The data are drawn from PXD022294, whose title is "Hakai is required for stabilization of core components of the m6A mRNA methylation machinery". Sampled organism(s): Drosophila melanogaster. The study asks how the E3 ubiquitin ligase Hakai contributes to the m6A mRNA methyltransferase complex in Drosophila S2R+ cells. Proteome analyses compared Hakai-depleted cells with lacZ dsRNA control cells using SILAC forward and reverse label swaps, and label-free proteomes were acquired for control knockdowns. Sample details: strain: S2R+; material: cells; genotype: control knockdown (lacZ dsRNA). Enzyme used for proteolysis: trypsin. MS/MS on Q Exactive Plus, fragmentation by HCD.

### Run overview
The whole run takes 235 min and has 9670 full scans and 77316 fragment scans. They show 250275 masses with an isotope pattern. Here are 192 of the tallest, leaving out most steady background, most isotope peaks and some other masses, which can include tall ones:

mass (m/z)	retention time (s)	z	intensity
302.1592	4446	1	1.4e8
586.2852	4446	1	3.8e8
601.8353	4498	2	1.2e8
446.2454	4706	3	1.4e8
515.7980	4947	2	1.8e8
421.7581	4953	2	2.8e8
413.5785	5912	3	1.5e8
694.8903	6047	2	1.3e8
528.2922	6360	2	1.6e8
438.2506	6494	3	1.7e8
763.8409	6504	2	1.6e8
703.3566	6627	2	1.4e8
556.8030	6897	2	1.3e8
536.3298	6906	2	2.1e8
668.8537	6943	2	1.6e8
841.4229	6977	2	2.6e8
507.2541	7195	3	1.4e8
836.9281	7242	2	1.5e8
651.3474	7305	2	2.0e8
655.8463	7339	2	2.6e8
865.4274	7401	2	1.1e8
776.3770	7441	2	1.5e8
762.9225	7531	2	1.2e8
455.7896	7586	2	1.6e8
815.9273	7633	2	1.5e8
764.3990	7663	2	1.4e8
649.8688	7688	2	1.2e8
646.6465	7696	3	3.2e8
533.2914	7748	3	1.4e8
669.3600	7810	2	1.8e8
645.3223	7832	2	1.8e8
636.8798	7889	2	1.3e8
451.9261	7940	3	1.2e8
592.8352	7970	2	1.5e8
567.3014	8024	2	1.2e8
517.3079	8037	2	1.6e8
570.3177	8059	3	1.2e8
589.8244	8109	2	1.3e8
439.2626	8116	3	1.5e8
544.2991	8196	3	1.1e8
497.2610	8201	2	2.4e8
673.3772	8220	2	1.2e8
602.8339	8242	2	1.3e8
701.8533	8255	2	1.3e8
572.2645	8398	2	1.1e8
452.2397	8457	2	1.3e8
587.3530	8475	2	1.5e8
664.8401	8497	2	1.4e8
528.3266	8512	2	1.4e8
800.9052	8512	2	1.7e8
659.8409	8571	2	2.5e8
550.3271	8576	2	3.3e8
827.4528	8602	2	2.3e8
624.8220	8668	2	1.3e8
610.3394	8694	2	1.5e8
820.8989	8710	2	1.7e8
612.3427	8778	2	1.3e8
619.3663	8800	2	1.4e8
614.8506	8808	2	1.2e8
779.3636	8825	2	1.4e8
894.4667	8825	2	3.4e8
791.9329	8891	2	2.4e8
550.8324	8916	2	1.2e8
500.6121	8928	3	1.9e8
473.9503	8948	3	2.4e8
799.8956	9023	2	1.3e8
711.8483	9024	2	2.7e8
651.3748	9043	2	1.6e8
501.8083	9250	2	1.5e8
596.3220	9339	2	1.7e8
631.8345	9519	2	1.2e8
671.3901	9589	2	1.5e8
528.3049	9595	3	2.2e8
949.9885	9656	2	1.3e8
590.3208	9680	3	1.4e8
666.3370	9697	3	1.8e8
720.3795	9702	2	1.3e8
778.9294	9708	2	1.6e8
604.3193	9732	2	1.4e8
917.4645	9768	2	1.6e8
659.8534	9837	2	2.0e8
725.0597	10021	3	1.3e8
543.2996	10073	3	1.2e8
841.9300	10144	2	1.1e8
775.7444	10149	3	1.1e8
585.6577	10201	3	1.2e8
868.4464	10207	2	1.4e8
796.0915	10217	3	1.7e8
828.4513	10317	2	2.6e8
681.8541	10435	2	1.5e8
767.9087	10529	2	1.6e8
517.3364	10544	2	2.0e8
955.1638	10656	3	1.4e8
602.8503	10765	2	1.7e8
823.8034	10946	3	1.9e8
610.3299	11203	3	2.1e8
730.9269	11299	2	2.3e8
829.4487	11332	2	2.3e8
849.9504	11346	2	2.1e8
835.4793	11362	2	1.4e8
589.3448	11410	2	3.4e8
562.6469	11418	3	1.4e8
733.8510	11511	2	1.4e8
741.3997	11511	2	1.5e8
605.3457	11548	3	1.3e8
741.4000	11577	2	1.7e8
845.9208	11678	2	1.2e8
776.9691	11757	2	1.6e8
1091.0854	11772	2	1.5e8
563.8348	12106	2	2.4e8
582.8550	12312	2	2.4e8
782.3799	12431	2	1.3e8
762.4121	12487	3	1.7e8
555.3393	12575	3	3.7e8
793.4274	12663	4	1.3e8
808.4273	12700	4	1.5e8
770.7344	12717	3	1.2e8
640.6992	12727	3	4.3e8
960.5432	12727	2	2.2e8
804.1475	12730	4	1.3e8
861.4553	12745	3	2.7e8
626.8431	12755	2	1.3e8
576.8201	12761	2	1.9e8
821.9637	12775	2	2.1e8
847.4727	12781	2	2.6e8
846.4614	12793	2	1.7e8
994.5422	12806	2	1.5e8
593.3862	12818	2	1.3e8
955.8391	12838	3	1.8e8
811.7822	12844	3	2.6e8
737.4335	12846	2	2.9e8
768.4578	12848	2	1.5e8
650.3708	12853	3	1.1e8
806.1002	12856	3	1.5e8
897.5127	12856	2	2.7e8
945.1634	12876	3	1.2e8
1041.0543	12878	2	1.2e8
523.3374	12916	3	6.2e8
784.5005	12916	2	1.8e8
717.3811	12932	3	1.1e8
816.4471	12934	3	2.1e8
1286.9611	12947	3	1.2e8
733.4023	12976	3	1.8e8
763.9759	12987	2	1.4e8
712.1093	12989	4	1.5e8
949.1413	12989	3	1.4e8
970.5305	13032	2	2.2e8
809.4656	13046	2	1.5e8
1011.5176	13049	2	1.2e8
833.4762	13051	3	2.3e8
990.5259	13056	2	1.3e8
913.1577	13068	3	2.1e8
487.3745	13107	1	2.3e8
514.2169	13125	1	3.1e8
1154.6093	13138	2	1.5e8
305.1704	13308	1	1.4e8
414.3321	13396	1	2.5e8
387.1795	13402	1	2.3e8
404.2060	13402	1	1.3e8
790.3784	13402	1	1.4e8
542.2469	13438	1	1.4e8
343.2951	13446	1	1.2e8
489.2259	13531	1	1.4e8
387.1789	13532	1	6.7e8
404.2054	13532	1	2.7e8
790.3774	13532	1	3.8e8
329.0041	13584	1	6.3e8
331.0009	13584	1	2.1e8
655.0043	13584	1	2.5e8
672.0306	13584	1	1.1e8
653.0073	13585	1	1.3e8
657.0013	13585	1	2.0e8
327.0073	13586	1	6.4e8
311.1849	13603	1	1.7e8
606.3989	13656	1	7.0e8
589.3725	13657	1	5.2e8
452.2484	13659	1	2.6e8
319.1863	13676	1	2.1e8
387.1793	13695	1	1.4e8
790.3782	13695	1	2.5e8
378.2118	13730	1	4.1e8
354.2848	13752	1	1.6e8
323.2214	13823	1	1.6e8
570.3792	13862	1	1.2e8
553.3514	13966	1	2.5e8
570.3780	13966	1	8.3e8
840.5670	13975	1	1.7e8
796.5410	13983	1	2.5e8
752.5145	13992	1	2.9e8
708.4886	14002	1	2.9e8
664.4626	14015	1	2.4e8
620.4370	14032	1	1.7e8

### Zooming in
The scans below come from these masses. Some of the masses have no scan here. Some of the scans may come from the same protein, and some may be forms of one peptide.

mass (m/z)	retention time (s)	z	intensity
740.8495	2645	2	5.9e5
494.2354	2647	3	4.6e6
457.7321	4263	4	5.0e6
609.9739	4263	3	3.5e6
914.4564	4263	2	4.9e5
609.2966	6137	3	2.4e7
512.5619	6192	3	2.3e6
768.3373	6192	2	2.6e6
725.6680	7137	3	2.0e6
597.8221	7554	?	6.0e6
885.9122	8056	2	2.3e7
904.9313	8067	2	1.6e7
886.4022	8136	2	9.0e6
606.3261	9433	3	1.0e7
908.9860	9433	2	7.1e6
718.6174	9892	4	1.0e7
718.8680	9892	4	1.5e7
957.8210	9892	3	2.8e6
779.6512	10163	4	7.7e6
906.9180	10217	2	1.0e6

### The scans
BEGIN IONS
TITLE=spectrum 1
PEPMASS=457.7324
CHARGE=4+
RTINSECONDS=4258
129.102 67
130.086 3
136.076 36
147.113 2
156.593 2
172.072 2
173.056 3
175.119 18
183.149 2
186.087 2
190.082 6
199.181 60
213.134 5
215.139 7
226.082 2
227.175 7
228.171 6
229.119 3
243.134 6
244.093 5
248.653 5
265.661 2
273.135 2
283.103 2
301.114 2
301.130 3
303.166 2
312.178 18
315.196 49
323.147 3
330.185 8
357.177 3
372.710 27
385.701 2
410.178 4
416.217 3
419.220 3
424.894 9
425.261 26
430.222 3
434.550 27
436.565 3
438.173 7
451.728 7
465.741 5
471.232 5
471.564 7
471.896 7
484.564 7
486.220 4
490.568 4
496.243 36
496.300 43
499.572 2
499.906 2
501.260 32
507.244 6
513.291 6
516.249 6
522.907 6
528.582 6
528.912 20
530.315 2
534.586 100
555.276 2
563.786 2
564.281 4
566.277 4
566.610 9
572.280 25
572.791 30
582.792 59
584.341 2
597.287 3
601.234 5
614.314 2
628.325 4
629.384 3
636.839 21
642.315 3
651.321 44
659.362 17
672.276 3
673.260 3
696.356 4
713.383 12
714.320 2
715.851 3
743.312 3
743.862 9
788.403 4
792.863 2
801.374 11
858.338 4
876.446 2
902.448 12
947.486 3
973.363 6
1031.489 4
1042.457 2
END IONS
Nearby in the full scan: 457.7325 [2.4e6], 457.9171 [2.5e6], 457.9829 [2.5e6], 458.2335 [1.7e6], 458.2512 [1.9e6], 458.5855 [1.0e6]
Match: LIDGQHYAADDVAQRR 99%
From: Spectrin alpha chain (alpha-Spec, P13395)
Peak identities: 136.076 -> imm Y, 173.056 -> int DG, 175.119 -> y1, 186.087 -> int GQ, 199.181 -> a2, 227.175 -> b2, 229.119 -> int ID, 265.661 -> y4^2, 273.135 -> int HY-CO, 301.114 -> int DGQ, 301.130 -> int HY, 315.196 -> y5^2, 323.147 -> int GQH, 372.710 -> y6^2, 430.222 -> y7^2, 434.550 -> y11^3, 438.173 -> int DGQH, 465.741 -> y8^2, 496.243 -> y13^3, 501.260 -> y9^2, 513.291 -> y4-NH3, 530.315 -> y4, 534.586 -> y14^3, 572.280 -> y15^3, 582.792 -> y10^2, 629.384 -> y5, 642.315 -> y11-H2O^2, 651.321 -> y11^2, 743.862 -> y13^2, 792.863 -> y14-NH3^2, 801.374 -> y14^2
Probable co-eluting peptide: VKLENEYALHR (3+, m/z 457.92): 228.171 -> b2, 312.178 -> y2, 425.261 -> y3, 496.300 -> y4, 584.341 -> b5, 659.362 -> y5, 713.383 -> b6, 788.403 -> y6, 876.446 -> b7, 902.448 -> y7, 947.486 -> b8, 1031.489 -> y8

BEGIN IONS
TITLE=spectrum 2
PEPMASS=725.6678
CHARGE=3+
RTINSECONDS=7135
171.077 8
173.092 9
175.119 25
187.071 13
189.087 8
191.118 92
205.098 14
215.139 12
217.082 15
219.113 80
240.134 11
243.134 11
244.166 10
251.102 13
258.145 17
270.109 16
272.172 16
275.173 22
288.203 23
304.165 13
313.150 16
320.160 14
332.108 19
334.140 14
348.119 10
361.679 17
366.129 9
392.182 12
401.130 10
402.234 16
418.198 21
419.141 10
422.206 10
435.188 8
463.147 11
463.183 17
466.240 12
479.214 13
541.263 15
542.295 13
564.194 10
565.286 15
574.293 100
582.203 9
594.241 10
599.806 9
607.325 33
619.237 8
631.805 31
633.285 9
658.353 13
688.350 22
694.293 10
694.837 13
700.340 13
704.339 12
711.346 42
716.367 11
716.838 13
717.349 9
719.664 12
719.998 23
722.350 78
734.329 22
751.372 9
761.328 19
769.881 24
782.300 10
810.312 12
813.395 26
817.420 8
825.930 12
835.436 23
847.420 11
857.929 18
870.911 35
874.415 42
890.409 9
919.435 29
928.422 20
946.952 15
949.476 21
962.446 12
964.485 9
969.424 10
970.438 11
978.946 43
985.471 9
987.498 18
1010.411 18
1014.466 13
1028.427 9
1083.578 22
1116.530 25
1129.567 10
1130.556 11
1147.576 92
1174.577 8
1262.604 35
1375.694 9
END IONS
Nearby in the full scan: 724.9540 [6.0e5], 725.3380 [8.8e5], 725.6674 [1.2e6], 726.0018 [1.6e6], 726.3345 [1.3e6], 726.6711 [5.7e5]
Match: FATDDSYLDPTNLN[Deamidated]GKM[Oxidation]QK 99%
From: Spectrin alpha chain (alpha-Spec, P13395)
Peak identities: 173.092 -> int AT, 189.087 -> int TD-CO, 191.118 -> a2, 217.082 -> int TD, 219.113 -> b2, 251.102 -> int SY, 258.145 -> y2-NH3, 275.173 -> y2, 304.165 -> y5^2, 313.150 -> int PTN, 320.160 -> b3, 332.108 -> int TDD, 348.119 -> int DSY-H2O, 361.679 -> y6^2, 366.129 -> int DSY, 392.182 -> int YLD, 419.141 -> int TDDS, 422.206 -> y3, 435.188 -> b4, 479.214 -> int DSYL, 541.263 -> int PTNLN[Deamidated], 542.295 -> y10-CH4SO^2, 565.286 -> y10-H2O^2, 574.293 -> y10^2, 599.806 -> y11-CH4SO^2, 607.325 -> y5, 619.237 -> b6-H2O, 631.805 -> y11^2, 658.353 -> y6-CH4SO, 688.350 -> y12^2, 704.339 -> precursor-CH4SO^3, 719.664 -> precursor-H2O^3, 719.998 -> precursor-NH3^3, 722.350 -> y6, 769.881 -> y13^2, 782.300 -> b7-H2O, 813.395 -> y14^2, 835.436 -> y7, 870.911 -> y15^2, 928.422 -> y16^2, 946.952 -> y17-CH4SO^2, 949.476 -> y8, 970.438 -> y17-NH3^2, 978.946 -> y17^2, 1010.411 -> b9-H2O, 1014.466 -> y18^2, 1028.427 -> b9, 1083.578 -> y10-CH4SO, 1129.567 -> y10-H2O, 1130.556 -> y10-NH3, 1147.576 -> y10, 1262.604 -> y11, 1375.694 -> y12

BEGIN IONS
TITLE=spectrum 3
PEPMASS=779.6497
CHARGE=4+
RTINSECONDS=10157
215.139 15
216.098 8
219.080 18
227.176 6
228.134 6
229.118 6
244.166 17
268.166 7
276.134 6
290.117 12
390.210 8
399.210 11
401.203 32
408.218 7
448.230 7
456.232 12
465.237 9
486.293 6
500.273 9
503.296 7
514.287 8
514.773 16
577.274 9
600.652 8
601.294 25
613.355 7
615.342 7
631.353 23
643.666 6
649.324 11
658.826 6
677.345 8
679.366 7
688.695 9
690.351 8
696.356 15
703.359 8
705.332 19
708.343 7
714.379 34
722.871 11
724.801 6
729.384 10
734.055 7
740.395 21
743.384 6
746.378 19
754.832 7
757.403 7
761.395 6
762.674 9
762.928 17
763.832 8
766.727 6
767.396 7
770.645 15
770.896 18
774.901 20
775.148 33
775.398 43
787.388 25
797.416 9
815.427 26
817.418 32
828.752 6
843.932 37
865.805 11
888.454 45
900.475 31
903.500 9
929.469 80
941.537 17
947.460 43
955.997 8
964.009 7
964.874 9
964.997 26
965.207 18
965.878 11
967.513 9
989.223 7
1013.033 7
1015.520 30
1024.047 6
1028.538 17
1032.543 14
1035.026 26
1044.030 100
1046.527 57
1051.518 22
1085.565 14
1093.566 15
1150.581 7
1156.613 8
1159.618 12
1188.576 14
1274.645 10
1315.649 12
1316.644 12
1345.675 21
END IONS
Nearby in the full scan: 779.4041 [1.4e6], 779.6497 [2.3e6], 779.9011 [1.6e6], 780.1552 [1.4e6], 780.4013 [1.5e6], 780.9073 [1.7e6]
Match: SRIEDITNVGTELIEKQHYAADQINTR isolated at M+1 99%
From: Spectrin alpha chain (alpha-Spec, P13395)
Peak identities: 215.139 -> int IT, 216.098 -> int TN, 227.176 -> int LI, 228.134 -> int IN, 229.118 -> int DI, 390.210 -> y3, 399.210 -> b7-H2O^2, 401.203 -> int GTEL, 408.218 -> b7^2, 456.232 -> b8-H2O^2, 465.237 -> b8^2, 503.296 -> y4, 514.773 -> b9^2, 600.652 -> y15^3, 601.294 -> b5, 631.353 -> y5, 643.666 -> y16^3, 649.324 -> b12-H2O^2, 658.826 -> y11^2, 677.345 -> y17^3, 688.695 -> b18^3, 690.351 -> y24^4, 696.356 -> y18^3, 714.379 -> b6, 722.871 -> y12^2, 729.384 -> y19^3, 746.378 -> y6, 766.727 -> b20^3, 767.396 -> y20^3, 774.901 -> precursor-H2O^4, 775.148 -> precursor-NH3^4, 775.398 -> precursor-NH3^4 isotope, 787.388 -> y13^2, 797.416 -> b7-H2O, 815.427 -> b7, 817.418 -> y7, 828.752 -> b22^3, 843.932 -> y14^2, 888.454 -> y8, 900.475 -> y15^2, 929.469 -> b8, 955.997 -> y16-H2O^2, 964.009 -> b17^2, 964.997 -> y16^2, 1015.520 -> y17^2, 1028.538 -> b9, 1032.543 -> b18^2, 1035.026 -> y18-H2O^2, 1044.030 -> y18^2, 1051.518 -> y9, 1085.565 -> b10, 1093.566 -> y19^2, 1150.581 -> y20^2, 1188.576 -> y10, 1315.649 -> b12, 1316.644 -> y11

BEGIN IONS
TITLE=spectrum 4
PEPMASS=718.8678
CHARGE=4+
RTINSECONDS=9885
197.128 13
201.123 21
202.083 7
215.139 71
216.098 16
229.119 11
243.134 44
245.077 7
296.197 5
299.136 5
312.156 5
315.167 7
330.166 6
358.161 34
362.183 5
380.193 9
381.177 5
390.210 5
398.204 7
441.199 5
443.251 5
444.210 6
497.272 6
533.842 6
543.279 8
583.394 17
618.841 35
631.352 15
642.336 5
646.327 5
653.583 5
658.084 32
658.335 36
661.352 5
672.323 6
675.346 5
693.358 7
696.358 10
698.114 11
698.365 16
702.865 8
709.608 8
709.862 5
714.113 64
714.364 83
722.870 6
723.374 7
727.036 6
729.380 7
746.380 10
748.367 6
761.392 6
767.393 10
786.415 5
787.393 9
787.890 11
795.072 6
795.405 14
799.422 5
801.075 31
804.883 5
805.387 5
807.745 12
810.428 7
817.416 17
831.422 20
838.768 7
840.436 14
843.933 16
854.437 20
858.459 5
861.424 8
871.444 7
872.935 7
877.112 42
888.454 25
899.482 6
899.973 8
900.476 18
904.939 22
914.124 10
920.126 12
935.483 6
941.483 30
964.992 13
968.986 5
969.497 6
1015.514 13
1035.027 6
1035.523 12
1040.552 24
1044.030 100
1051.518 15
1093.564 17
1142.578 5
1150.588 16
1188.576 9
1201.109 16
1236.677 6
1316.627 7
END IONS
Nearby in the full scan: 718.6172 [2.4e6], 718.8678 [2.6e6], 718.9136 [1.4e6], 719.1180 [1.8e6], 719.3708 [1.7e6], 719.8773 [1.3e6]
Match: IEDITNVGTELIEKQHYAADQINTR isolated at M+1 99%
From: Spectrin alpha chain (alpha-Spec, P13395)
Peak identities: 201.123 -> int DI-CO, 215.139 -> a2, 216.098 -> int TN, 229.119 -> int DI, 243.134 -> b2, 245.077 -> int ED, 315.167 -> int TNV, 330.166 -> a3, 358.161 -> b3, 390.210 -> y3, 444.210 -> int DITN, 631.352 -> y5, 658.084 -> y23^4, 658.335 -> y23^4 isotope, 696.358 -> y18^3, 714.113 -> precursor-H2O^4, 714.364 -> precursor-NH3^4, 722.870 -> y12^2, 723.374 -> y12^2 isotope, 729.380 -> y19^3, 746.380 -> y6, 767.393 -> y20^3, 787.393 -> y13^2, 787.890 -> y13^2 isotope, 801.075 -> y21^3, 817.416 -> y7, 838.768 -> y22^3, 843.933 -> y14^2, 877.112 -> y23^3, 888.454 -> y8, 900.476 -> y15^2, 920.126 -> y24^3, 964.992 -> y16^2, 1015.514 -> y17^2, 1035.027 -> y18-H2O^2, 1035.523 -> y18-NH3^2, 1044.030 -> y18^2, 1051.518 -> y9, 1093.564 -> y19^2, 1150.588 -> y20^2, 1188.576 -> y10, 1201.109 -> y21^2, 1316.627 -> y11

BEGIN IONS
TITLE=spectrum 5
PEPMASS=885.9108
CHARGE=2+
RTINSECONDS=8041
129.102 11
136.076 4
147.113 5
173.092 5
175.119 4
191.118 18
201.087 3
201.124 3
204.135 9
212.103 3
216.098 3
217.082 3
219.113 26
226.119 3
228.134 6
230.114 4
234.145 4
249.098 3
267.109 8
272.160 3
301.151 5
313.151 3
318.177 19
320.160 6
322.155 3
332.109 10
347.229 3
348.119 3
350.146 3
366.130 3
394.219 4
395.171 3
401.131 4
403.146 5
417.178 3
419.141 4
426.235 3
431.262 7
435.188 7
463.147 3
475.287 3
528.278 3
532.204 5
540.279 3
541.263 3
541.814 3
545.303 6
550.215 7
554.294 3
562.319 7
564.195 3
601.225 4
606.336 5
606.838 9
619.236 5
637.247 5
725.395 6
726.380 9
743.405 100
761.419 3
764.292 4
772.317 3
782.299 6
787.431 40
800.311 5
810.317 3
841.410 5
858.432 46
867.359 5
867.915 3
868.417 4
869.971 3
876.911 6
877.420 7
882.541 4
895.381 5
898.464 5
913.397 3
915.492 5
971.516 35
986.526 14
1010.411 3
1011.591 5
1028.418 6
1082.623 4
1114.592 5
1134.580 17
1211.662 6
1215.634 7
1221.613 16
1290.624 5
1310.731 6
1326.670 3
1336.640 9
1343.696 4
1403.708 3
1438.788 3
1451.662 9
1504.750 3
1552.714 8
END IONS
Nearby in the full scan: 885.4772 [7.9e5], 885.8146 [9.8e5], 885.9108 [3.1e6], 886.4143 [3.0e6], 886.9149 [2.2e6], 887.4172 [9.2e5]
Relative to scan 2, this peptide measures about 404.17 Da lighter. Shared peaks include scan 2's b2, b3, b4 and b9. Moved by the same mass: scan 2's y6 to 318.177 (y3 here), y7 to 431.262 (y4 here), y8 to 545.303 (y5 here), y10 to 743.405 (y7 here), y11 to 858.432 (y8 here).
Match: FATDDSYLDPTNLNGK 99%
From: Spectrin alpha chain (alpha-Spec, P13395)
Peak identities: 129.102 -> y1-H2O, 136.076 -> imm Y, 147.113 -> y1, 173.092 -> int AT, 191.118 -> a2, 204.135 -> y2, 216.098 -> int TN, 217.082 -> int TD, 219.113 -> b2, 228.134 -> int NL, 301.151 -> y3-NH3, 313.151 -> int PTN, 318.177 -> y3, 320.160 -> b3, 332.109 -> int TDD, 348.119 -> int DSY-H2O, 366.130 -> int DSY, 403.146 -> int ATDD, 417.178 -> b4-H2O, 419.141 -> int TDDS, 426.235 -> int PTNL, 431.262 -> y4, 435.188 -> b4, 528.278 -> y5-NH3, 532.204 -> b5-H2O, 540.279 -> int PTNLN, 545.303 -> y5, 550.215 -> b5, 619.236 -> b6-H2O, 637.247 -> b6, 725.395 -> y7-H2O, 726.380 -> y7-NH3, 743.405 -> y7, 772.317 -> a7, 782.299 -> b7-H2O, 800.311 -> b7, 841.410 -> y8-NH3, 858.432 -> y8, 876.911 -> precursor-H2O^2, 877.420 -> precursor-H2O^2 isotope, 895.381 -> b8-H2O, 913.397 -> b8, 971.516 -> y9, 1010.411 -> b9-H2O, 1028.418 -> b9, 1134.580 -> y10, 1221.613 -> y11, 1336.640 -> y12, 1451.662 -> y13, 1552.714 -> y14

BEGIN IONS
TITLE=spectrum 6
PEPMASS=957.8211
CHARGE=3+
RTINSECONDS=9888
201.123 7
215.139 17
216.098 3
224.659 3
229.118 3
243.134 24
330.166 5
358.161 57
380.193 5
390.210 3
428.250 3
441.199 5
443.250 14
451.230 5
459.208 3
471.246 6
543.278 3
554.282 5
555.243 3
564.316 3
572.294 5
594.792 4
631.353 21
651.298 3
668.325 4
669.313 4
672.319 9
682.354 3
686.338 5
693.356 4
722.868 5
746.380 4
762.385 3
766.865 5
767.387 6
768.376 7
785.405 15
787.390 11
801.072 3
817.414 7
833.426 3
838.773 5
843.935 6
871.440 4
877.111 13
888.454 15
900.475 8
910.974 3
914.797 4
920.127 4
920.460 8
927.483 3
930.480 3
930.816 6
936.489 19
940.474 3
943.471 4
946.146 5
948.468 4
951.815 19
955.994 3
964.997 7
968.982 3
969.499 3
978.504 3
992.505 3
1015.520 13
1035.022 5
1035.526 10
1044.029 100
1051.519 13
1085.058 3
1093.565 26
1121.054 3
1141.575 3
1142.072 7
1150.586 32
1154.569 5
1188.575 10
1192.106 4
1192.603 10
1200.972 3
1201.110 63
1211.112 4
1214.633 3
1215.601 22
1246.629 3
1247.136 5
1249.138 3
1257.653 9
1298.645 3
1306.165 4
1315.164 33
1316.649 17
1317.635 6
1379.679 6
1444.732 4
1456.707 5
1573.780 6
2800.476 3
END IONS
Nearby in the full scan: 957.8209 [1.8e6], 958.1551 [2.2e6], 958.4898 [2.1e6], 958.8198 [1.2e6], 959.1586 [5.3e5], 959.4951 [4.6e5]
Match: IEDITNVGTELIEKQHYAADQINTR 99%
From: Spectrin alpha chain (alpha-Spec, P13395)
Peak identities: 201.123 -> int DI-CO, 215.139 -> a2, 216.098 -> int TN, 229.118 -> int DI, 243.134 -> b2, 330.166 -> a3, 358.161 -> b3, 390.210 -> y3, 428.250 -> int ITNV, 443.250 -> a4, 459.208 -> int EDIT, 471.246 -> b4, 554.282 -> b5-H2O, 572.294 -> b5, 594.792 -> y10^2, 631.353 -> y5, 668.325 -> b6-H2O, 669.313 -> b6-NH3, 686.338 -> b6, 722.868 -> y12^2, 746.380 -> y6, 767.387 -> b7-H2O, 768.376 -> b7-NH3, 785.405 -> b7, 787.390 -> y13^2, 817.414 -> y7, 838.773 -> y22^3, 843.935 -> y14^2, 877.111 -> y23^3, 888.454 -> y8, 900.475 -> y15^2, 910.974 -> b16^2, 920.127 -> y24^3, 920.460 -> y24^3 isotope, 943.471 -> b9, 951.815 -> precursor-H2O^3, 955.994 -> y16-H2O^2, 964.997 -> y16^2, 992.505 -> b17^2, 1015.520 -> y17^2, 1035.022 -> y18-H2O^2, 1035.526 -> y18-NH3^2, 1044.029 -> y18^2, 1051.519 -> y9, 1085.058 -> y19-NH3^2, 1093.565 -> y19^2, 1121.054 -> b20^2, 1141.575 -> y20-H2O^2, 1142.072 -> y20-NH3^2, 1150.586 -> y20^2, 1188.575 -> y10, 1192.106 -> y21-H2O^2, 1192.603 -> y21-NH3^2, 1201.110 -> y21^2, 1249.138 -> y22-NH3^2, 1257.653 -> y22^2, 1298.645 -> b23^2, 1306.165 -> y23-H2O^2, 1315.164 -> y23^2, 1379.679 -> y24^2, 1444.732 -> y12, 1573.780 -> y13

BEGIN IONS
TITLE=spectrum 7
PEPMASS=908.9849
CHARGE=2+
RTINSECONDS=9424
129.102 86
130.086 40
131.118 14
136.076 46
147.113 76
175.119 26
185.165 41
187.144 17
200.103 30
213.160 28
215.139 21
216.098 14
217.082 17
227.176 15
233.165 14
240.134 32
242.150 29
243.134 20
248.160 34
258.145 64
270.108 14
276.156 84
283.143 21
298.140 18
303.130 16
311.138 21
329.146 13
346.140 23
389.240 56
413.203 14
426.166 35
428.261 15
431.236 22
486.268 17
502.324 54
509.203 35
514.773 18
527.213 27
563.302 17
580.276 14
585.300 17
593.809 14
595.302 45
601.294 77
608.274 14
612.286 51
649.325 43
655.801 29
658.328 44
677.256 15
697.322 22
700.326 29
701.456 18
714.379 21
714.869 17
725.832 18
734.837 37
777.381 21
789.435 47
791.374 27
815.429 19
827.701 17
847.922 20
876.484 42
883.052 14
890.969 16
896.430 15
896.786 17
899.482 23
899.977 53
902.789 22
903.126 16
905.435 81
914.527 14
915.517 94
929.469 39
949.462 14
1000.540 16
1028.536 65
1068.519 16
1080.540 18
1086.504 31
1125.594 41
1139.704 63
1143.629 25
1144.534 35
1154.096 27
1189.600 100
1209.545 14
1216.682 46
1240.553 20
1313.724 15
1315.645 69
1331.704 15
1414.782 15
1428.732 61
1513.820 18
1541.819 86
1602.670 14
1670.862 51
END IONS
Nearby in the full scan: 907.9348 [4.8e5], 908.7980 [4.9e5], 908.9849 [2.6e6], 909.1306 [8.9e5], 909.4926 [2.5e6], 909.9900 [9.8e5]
Match: SRIEDITNVGTELIEK 99%
From: Spectrin alpha chain (alpha-Spec, P13395)
Peak identities: 129.102 -> y1-H2O, 130.086 -> y1-NH3, 147.113 -> y1, 258.145 -> y2-H2O, 276.156 -> y2, 389.240 -> y3, 486.268 -> b4, 502.324 -> y4, 514.773 -> b9^2, 593.809 -> b11^2, 601.294 -> b5, 649.325 -> b12-H2O^2, 658.328 -> b12^2, 714.379 -> b6, 714.869 -> b13^2, 789.435 -> y7, 815.429 -> b7, 899.977 -> precursor-H2O^2, 929.469 -> b8, 1000.540 -> a9, 1028.536 -> b9, 1216.682 -> y11, 1315.645 -> b12, 1331.704 -> y12, 1428.732 -> b13, 1513.820 -> a14, 1541.819 -> b14, 1670.862 -> b15

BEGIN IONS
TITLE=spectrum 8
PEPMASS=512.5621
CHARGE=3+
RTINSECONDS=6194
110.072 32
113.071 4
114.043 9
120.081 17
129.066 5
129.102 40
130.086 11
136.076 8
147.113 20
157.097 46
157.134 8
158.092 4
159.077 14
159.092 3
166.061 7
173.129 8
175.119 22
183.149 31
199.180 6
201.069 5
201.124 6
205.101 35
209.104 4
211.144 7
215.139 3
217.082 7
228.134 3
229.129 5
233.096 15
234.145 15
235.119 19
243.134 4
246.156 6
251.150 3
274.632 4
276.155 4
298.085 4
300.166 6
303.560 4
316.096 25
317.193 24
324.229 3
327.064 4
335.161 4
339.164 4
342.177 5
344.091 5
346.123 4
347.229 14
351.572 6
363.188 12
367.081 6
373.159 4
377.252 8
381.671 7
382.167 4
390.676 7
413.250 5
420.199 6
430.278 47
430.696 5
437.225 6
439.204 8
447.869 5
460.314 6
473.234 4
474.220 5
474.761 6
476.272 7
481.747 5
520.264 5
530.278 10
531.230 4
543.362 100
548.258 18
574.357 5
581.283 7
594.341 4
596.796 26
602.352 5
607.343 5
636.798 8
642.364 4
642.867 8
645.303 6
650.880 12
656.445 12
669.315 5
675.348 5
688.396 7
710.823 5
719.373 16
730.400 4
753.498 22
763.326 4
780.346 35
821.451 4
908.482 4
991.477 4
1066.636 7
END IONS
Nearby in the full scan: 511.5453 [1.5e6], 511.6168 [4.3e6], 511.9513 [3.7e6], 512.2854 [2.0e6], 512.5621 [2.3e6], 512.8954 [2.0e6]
Match: DC[Nethylmaleimide]DETKGWISEK 90%
From: Spectrin alpha chain (alpha-Spec, P13395)
Peak identities: 129.102 -> y1-H2O, 130.086 -> y1-NH3, 147.113 -> y1, 159.092 -> imm W, 276.155 -> y2, 316.096 -> a2, 344.091 -> b2, 363.188 -> y3, 474.220 -> y11^3, 474.761 -> y8^2, 476.272 -> y4, 530.278 -> y9-H2O^2, 596.796 -> y10^2, 710.823 -> y11^2, 719.373 -> y6

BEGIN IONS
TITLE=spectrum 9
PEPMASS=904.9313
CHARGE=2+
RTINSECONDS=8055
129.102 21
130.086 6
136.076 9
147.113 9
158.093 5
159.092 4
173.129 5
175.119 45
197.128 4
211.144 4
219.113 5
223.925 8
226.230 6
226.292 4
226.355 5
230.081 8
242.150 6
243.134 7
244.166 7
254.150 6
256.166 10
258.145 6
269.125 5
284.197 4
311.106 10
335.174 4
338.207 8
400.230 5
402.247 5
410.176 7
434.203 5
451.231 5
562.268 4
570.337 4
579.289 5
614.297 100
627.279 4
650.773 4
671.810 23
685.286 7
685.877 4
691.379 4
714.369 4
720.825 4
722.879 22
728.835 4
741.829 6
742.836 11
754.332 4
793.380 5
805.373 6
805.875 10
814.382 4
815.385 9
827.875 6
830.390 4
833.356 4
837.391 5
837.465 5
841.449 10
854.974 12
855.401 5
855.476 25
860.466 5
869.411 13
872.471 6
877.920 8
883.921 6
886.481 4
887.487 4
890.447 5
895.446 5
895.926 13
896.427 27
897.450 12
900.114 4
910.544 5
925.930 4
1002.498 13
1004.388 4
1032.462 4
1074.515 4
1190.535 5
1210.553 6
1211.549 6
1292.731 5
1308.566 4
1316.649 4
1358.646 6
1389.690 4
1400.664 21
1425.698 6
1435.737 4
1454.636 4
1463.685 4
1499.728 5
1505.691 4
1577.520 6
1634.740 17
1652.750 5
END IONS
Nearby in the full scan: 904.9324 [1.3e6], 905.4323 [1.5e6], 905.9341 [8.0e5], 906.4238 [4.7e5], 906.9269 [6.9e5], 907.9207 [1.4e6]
Match: [Gln->pyro-Glu]-QLLEDSNRYQQFER 99%
From: Spectrin alpha chain (alpha-Spec, P13395)
Peak identities: 136.076 -> imm Y, 158.093 -> y1-NH3, 175.119 -> y1, 197.128 -> a2, 338.207 -> b3, 434.203 -> y3-NH3, 451.231 -> y3, 562.268 -> y4-NH3, 579.289 -> y4, 614.297 -> y9^2, 671.810 -> y10^2, 895.926 -> precursor-H2O^2, 896.427 -> precursor-NH3^2, 1210.553 -> y9-NH3, 1211.549 -> y9-NH3 isotope, 1358.646 -> b11, 1454.636 -> y11-NH3, 1505.691 -> b12, 1634.740 -> b13

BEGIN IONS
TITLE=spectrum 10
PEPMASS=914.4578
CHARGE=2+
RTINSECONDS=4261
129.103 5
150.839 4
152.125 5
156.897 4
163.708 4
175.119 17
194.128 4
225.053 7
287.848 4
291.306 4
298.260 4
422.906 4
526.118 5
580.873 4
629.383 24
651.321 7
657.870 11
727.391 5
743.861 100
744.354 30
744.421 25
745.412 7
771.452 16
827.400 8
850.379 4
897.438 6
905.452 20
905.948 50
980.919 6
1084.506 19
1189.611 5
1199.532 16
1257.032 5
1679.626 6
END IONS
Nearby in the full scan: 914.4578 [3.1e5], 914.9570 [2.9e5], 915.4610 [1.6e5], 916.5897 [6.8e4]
Same neutral mass as scan 1, at another charge and at about the same time. The peaks in common include scan 1's y1, y5, y11^2 and y13^2.
Match: LIDGQHYAADDVAQRR 90%
From: Spectrin alpha chain (alpha-Spec, P13395)
Peak identities: 175.119 -> y1, 629.383 -> y5, 651.321 -> y11^2, 727.391 -> y6-NH3, 743.861 -> y13^2, 827.400 -> b7, 905.452 -> precursor-H2O^2, 905.948 -> precursor-NH3^2, 1084.506 -> b10, 1199.532 -> b11

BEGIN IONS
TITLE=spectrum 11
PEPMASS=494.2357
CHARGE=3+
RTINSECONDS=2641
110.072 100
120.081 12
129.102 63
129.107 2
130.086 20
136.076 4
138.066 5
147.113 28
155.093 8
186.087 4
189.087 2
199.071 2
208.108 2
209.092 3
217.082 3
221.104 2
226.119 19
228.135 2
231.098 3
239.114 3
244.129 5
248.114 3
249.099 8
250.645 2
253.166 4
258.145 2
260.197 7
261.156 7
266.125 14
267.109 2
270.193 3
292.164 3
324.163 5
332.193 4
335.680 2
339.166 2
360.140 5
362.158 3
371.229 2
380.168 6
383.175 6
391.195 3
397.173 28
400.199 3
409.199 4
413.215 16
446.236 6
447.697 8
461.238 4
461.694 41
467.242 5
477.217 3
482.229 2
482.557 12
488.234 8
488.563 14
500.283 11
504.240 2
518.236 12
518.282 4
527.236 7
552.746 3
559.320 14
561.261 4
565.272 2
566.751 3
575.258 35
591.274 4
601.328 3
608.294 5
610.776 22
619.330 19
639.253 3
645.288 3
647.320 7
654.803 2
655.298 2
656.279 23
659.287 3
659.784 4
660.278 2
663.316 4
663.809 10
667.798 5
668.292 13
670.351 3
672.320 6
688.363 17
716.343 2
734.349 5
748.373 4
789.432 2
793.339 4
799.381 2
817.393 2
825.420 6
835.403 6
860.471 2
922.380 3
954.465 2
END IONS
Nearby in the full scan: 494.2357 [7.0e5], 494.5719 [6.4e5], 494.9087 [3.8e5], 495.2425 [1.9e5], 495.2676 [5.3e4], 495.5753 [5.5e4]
Match: HQNFEHELNANK 99%
From: Spectrin alpha chain (alpha-Spec, P13395)
Peak identities: 110.072 -> imm H, 120.081 -> imm F, 129.102 -> y1-H2O, 130.086 -> y1-NH3, 147.113 -> y1, 186.087 -> int NA, 228.135 -> int LN, 239.114 -> int EH-CO, 244.129 -> y2-NH3, 248.114 -> b2-H2O, 249.099 -> b2-NH3, 261.156 -> y2, 266.125 -> b2, 267.109 -> int EH, 332.193 -> y3, 335.680 -> y6-H2O^2, 362.158 -> b3-H2O, 380.168 -> b3, 397.173 -> b6^2, 413.215 -> y7^2, 446.236 -> y4, 461.694 -> b7^2, 488.234 -> precursor-H2O^3, 488.563 -> precursor-NH3^3, 518.236 -> b8^2, 527.236 -> b4, 559.320 -> y5, 575.258 -> b9^2, 608.294 -> y10^2, 610.776 -> b10^2, 639.253 -> b5-NH3, 656.279 -> b5, 659.287 -> b11-NH3^2, 659.784 -> b11-NH3^2 isotope, 663.316 -> y11-H2O^2, 663.809 -> y11-NH3^2, 667.798 -> b11^2, 670.351 -> y6-H2O, 672.320 -> y11^2, 688.363 -> y6, 793.339 -> b6, 825.420 -> y7, 922.380 -> b7, 954.465 -> y8
Probable co-eluting peptide: IRTEM[Oxidation]SETEEIK (3+, m/z 494.58): 260.197 -> y2, 270.193 -> b2, 500.283 -> b4, 518.282 -> y4, 619.330 -> y5, 647.320 -> b5, 734.349 -> b6, 748.373 -> y6, 835.403 -> y7

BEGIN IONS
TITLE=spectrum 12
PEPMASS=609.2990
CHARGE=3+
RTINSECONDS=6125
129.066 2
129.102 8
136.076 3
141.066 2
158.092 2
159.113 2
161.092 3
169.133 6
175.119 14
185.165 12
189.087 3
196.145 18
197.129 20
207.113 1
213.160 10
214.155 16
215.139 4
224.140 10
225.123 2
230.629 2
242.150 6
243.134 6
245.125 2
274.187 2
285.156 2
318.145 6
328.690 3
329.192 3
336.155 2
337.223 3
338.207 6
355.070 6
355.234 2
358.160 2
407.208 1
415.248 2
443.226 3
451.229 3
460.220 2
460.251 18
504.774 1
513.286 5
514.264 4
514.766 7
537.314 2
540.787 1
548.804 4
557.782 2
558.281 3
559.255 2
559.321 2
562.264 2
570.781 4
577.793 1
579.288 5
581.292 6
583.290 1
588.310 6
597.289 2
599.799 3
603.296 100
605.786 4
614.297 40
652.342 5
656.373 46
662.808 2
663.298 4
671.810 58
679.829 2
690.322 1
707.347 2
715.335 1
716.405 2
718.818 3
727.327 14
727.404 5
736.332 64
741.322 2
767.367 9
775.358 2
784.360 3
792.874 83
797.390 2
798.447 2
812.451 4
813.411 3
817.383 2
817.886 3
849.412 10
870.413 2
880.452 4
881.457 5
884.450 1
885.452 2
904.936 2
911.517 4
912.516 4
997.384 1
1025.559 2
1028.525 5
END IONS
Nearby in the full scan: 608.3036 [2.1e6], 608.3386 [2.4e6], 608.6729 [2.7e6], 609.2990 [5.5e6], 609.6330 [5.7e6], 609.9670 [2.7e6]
Compared with scan 9, the neutral mass is about 17.03 Da heavier. Recurring here: that scan's y1, y3, y4, y9^2 and y10^2. Shifted by that mass: scan 9's b3 to 355.234.
Match: QLLEDSNRYQQFER 99%
From: Spectrin alpha chain (alpha-Spec, P13395)
Peak identities: 136.076 -> imm Y, 158.092 -> y1-NH3, 175.119 -> y1, 214.155 -> a2, 215.139 -> int LE-CO, 224.140 -> b2-H2O, 225.123 -> b2-NH3, 242.150 -> b2, 243.134 -> int LE, 337.223 -> b3-H2O, 338.207 -> b3-NH3, 355.234 -> b3, 358.160 -> int LED, 451.229 -> y3, 562.264 -> y4-NH3, 570.781 -> y8^2, 579.288 -> y4, 581.292 -> b5-H2O, 603.296 -> precursor-H2O^3, 605.786 -> y9-NH3^2, 614.297 -> y9^2, 662.808 -> y10-H2O^2, 663.298 -> y10-NH3^2, 671.810 -> y10^2, 690.322 -> y5-NH3, 707.347 -> y5, 727.327 -> y11-H2O^2, 736.332 -> y11^2, 784.360 -> y12-NH3^2, 792.874 -> y12^2, 817.383 -> b13-H2O^2, 817.886 -> b13-H2O^2 isotope, 849.412 -> y13^2, 870.413 -> y6
Probable co-eluting peptide: TSFLDDSFRK (2+, m/z 608.30): 189.087 -> b2, 336.155 -> b3, 537.314 -> y4, 652.342 -> y5, 767.367 -> y6, 880.452 -> y7

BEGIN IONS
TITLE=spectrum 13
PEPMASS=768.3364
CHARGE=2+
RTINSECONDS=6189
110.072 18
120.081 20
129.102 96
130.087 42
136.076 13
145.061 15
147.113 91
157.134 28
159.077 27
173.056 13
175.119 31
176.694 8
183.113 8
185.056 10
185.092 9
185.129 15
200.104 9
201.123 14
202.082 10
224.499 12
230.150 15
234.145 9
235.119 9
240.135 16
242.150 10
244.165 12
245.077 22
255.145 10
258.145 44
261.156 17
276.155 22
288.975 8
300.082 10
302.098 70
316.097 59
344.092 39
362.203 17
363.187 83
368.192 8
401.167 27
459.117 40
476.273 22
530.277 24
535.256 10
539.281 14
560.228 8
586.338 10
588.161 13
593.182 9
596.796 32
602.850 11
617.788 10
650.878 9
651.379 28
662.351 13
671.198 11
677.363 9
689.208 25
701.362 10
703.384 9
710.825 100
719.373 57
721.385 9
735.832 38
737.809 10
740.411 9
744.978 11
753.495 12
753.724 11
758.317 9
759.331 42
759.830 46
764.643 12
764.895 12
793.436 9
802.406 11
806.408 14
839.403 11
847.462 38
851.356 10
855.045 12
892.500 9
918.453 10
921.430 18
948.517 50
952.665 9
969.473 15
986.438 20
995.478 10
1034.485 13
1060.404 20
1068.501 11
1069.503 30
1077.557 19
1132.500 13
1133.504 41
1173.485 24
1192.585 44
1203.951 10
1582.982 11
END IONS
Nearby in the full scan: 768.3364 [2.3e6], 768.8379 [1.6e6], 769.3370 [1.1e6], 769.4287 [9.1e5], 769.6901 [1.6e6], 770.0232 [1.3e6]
Same neutral mass as scan 8, in a different charge state and at about the same time. The peaks in common include that scan's b2, y1, y2, y3, y4, y6, y10^2 and y11^2.
Match: DC[Nethylmaleimide]DETKGWISEK 99%
From: Spectrin alpha chain (alpha-Spec, P13395)
Peak identities: 129.102 -> y1-H2O, 130.087 -> y1-NH3, 147.113 -> y1, 183.113 -> int IS-H2O, 201.123 -> int IS, 230.150 -> int TK, 245.077 -> int DE, 258.145 -> y2-H2O, 276.155 -> y2, 316.097 -> a2, 344.092 -> b2, 363.187 -> y3, 459.117 -> b3, 476.273 -> y4, 530.277 -> y9-H2O^2, 539.281 -> y9^2, 588.161 -> b4, 596.796 -> y10^2, 662.351 -> y5, 671.198 -> b5-H2O, 689.208 -> b5, 701.362 -> y6-H2O, 710.825 -> y11^2, 719.373 -> y6, 759.331 -> precursor-H2O^2, 759.830 -> precursor-NH3^2, 847.462 -> y7, 948.517 -> y8, 1060.404 -> b8, 1077.557 -> y9, 1173.485 -> b9, 1192.585 -> y10

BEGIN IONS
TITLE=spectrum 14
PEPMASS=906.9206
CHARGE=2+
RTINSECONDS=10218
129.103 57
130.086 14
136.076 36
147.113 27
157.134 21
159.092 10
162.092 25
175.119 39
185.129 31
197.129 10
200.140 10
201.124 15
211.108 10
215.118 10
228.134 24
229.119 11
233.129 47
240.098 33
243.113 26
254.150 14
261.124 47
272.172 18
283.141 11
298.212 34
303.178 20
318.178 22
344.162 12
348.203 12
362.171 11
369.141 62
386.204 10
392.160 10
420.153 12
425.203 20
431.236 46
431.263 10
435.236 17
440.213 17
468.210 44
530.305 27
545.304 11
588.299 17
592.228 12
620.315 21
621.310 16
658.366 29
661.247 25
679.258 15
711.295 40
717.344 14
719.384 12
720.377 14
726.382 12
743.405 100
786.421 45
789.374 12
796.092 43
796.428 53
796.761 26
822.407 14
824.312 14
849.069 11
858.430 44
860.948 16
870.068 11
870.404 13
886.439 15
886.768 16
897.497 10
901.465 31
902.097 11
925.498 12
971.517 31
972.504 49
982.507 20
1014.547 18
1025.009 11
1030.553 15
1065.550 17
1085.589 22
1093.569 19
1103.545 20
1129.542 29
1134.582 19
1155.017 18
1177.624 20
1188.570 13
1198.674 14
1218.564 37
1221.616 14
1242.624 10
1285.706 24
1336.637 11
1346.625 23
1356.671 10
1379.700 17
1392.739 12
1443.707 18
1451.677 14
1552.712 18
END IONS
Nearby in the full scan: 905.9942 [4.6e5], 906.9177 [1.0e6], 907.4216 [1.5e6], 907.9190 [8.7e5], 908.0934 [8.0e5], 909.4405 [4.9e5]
Compared with scan 5, this peptide measures about 42.02 Da heavier. Shared peaks include scan 5's y7, y8, y9, y10, y11, y12, y13 and y14. Shifted by that mass: scan 5's b3 to 362.171, b5 to 592.228, b6 to 679.258.
Match: [Acetyl]-FATDDSYLDPTNLNGK 75%; anything else 25%
From: Spectrin alpha chain (alpha-Spec, P13395), if the peptide is right
Peak identities: 129.103 -> y1-H2O, 130.086 -> y1-NH3, 136.076 -> imm Y, 147.113 -> y1, 162.092 -> a1, 233.129 -> a2, 243.113 -> b2-H2O, 261.124 -> b2, 318.178 -> y3, 344.162 -> b3-H2O, 362.171 -> b3, 431.263 -> y4, 545.304 -> y5, 592.228 -> b5, 661.247 -> b6-H2O, 679.258 -> b6, 726.382 -> y7-NH3, 743.405 -> y7, 824.312 -> b7-H2O, 858.430 -> y8, 971.517 -> y9, 1134.582 -> y10, 1221.616 -> y11, 1336.637 -> y12, 1451.677 -> y13, 1552.712 -> y14

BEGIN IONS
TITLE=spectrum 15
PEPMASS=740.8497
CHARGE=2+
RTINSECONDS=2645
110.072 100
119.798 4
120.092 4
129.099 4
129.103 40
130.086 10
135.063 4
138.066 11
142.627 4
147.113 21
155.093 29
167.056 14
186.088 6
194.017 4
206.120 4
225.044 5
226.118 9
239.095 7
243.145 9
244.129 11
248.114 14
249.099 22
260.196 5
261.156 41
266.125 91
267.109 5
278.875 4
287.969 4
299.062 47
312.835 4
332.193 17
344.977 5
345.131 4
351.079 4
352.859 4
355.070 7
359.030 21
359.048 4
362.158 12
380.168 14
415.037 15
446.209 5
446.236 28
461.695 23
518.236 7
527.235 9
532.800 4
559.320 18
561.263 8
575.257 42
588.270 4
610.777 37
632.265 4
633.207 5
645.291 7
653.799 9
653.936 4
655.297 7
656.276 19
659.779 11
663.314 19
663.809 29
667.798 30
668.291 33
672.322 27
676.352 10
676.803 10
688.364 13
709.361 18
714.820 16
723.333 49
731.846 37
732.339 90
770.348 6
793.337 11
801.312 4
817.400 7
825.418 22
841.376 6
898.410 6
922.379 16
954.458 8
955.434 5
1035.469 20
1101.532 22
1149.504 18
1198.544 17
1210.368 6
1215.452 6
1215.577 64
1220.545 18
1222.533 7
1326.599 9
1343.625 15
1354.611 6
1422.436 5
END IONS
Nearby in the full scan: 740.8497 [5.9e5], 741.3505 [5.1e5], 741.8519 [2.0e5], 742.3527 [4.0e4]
Same neutral mass as scan 11, at another charge and at about the same time. The peaks in common include scan 11's y2, y3, y4, y5, y6, y7, y8 and y11^2.
Match: HQNFEHELNANK 99%
From: Spectrin alpha chain (alpha-Spec, P13395)
Peak identities: 110.072 -> imm H, 129.103 -> y1-H2O, 130.086 -> y1-NH3, 147.113 -> y1, 186.088 -> int NA, 243.145 -> y2-H2O, 244.129 -> y2-NH3, 248.114 -> b2-H2O, 249.099 -> b2-NH3, 261.156 -> y2, 266.125 -> b2, 267.109 -> int EH, 332.193 -> y3, 362.158 -> b3-H2O, 380.168 -> b3, 446.236 -> y4, 461.695 -> b7^2, 518.236 -> b8^2, 527.235 -> b4, 559.320 -> y5, 575.257 -> b9^2, 610.777 -> b10^2, 656.276 -> b5, 663.314 -> y11-H2O^2, 663.809 -> y11-NH3^2, 667.798 -> b11^2, 672.322 -> y11^2, 688.364 -> y6, 731.846 -> precursor-H2O^2, 732.339 -> precursor-NH3^2, 793.337 -> b6, 825.418 -> y7, 922.379 -> b7, 954.458 -> y8, 1035.469 -> b8, 1101.532 -> y9, 1149.504 -> b9, 1198.544 -> y10-NH3, 1215.577 -> y10, 1220.545 -> b10, 1326.599 -> y11-NH3, 1343.625 -> y11

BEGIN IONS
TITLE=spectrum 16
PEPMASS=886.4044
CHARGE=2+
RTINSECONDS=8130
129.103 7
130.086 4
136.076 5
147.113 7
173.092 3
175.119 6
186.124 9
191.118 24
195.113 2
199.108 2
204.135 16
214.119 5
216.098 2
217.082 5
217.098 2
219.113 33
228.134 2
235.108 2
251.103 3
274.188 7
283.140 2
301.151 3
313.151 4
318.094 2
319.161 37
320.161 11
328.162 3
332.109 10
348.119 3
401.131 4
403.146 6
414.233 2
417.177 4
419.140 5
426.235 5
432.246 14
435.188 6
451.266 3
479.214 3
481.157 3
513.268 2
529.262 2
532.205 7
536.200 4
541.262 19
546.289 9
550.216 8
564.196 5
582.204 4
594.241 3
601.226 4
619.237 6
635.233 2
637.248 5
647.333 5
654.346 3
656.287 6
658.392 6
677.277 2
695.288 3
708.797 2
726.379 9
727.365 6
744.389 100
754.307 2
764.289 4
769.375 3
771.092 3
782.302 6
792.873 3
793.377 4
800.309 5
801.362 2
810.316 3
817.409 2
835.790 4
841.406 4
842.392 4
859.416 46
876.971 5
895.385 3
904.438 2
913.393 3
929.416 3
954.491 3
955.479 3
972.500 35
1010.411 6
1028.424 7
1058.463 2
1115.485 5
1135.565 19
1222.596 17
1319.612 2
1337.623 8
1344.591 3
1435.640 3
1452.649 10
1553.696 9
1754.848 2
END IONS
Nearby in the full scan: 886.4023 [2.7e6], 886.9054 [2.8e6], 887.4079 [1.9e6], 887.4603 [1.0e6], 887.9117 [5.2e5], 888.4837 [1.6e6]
Compared with scan 5, this peptide measures about 0.99 Da heavier. Recurring here: scan 5's b4, b5, b6, b7, b8, b9, y1 and y2. Moved by the same mass: that scan's y3 to 319.161, y4 to 432.246, y5 to 546.289, y7 to 744.389, y8 to 859.416.
Match: FATDDSYLDPTNLN[Deamidated]GK 99%
From: Spectrin alpha chain (alpha-Spec, P13395)
Peak identities: 129.103 -> y1-H2O, 130.086 -> y1-NH3, 136.076 -> imm Y, 147.113 -> y1, 173.092 -> int AT, 186.124 -> y2-H2O, 191.118 -> a2, 199.108 -> int PT, 204.135 -> y2, 216.098 -> int TN, 217.082 -> int TD, 219.113 -> b2, 228.134 -> int NL, 251.103 -> int SY, 301.151 -> y3-H2O, 313.151 -> int PTN, 318.094 -> int DDS, 319.161 -> y3, 320.161 -> b3, 332.109 -> int TDD, 403.146 -> int ATDD, 414.233 -> y4-H2O, 417.177 -> b4-H2O, 419.140 -> int TDDS, 426.235 -> int PTNL, 432.246 -> y4, 435.188 -> b4, 479.214 -> int DSYL, 481.157 -> int DDSY, 529.262 -> y5-NH3, 532.205 -> b5-H2O, 541.262 -> int PTNLN[Deamidated], 546.289 -> y5, 550.216 -> b5, 619.237 -> b6-H2O, 637.248 -> b6, 647.333 -> y6, 726.379 -> y7-H2O, 727.365 -> y7-NH3, 744.389 -> y7, 782.302 -> b7-H2O, 800.309 -> b7, 841.406 -> y8-H2O, 842.392 -> y8-NH3, 859.416 -> y8, 895.385 -> b8-H2O, 913.393 -> b8, 954.491 -> y9-H2O, 955.479 -> y9-NH3, 972.500 -> y9, 1010.411 -> b9-H2O, 1028.424 -> b9, 1135.565 -> y10, 1222.596 -> y11, 1319.612 -> y12-H2O, 1337.623 -> y12, 1435.640 -> b13-H2O, 1452.649 -> y13, 1553.696 -> y14

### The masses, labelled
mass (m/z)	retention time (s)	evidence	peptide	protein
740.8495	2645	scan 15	HQNFEHELNANK	alpha-Spec
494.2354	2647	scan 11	HQNFEHELNANK	alpha-Spec
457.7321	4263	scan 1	LIDGQHYAADDVAQRR	alpha-Spec
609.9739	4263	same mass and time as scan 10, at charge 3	LIDGQHYAADDVAQRR	alpha-Spec
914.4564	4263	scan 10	LIDGQHYAADDVAQRR	alpha-Spec
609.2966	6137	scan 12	QLLEDSNRYQQFER	alpha-Spec
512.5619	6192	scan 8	DC[Nethylmaleimide]DETKGWISEK	alpha-Spec
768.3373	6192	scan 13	DC[Nethylmaleimide]DETKGWISEK	alpha-Spec
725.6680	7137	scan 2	FATDDSYLDPTNLN[Deamidated]GKM[Oxidation]QK	alpha-Spec
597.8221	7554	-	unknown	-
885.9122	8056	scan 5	FATDDSYLDPTNLNGK	alpha-Spec
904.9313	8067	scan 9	[Gln->pyro-Glu]-QLLEDSNRYQQFER	alpha-Spec
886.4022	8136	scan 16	FATDDSYLDPTNLN[Deamidated]GK	alpha-Spec
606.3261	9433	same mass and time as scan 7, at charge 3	SRIEDITNVGTELIEK	alpha-Spec
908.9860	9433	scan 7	SRIEDITNVGTELIEK	alpha-Spec
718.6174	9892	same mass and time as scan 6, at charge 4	IEDITNVGTELIEKQHYAADQINTR	alpha-Spec
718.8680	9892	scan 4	IEDITNVGTELIEKQHYAADQINTR isolated at M+1	alpha-Spec
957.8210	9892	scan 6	IEDITNVGTELIEKQHYAADQINTR	alpha-Spec
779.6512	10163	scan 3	SRIEDITNVGTELIEKQHYAADQINTR isolated at M+1	alpha-Spec
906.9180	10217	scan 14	[Acetyl]-FATDDSYLDPTNLNGK (uncertain)	alpha-Spec, if the peptide is right

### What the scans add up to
- Scans 1, 2, 3, 4, 5, 6, 7, 8, 9, 10, 11, 12, 13, 15 and 16: 9 peptides of Spectrin alpha chain (alpha-Spec, P13395). These scans cover residues 536-551, 570-595 and 598-655 of its 2415 residues. Scan 14 may belong here too.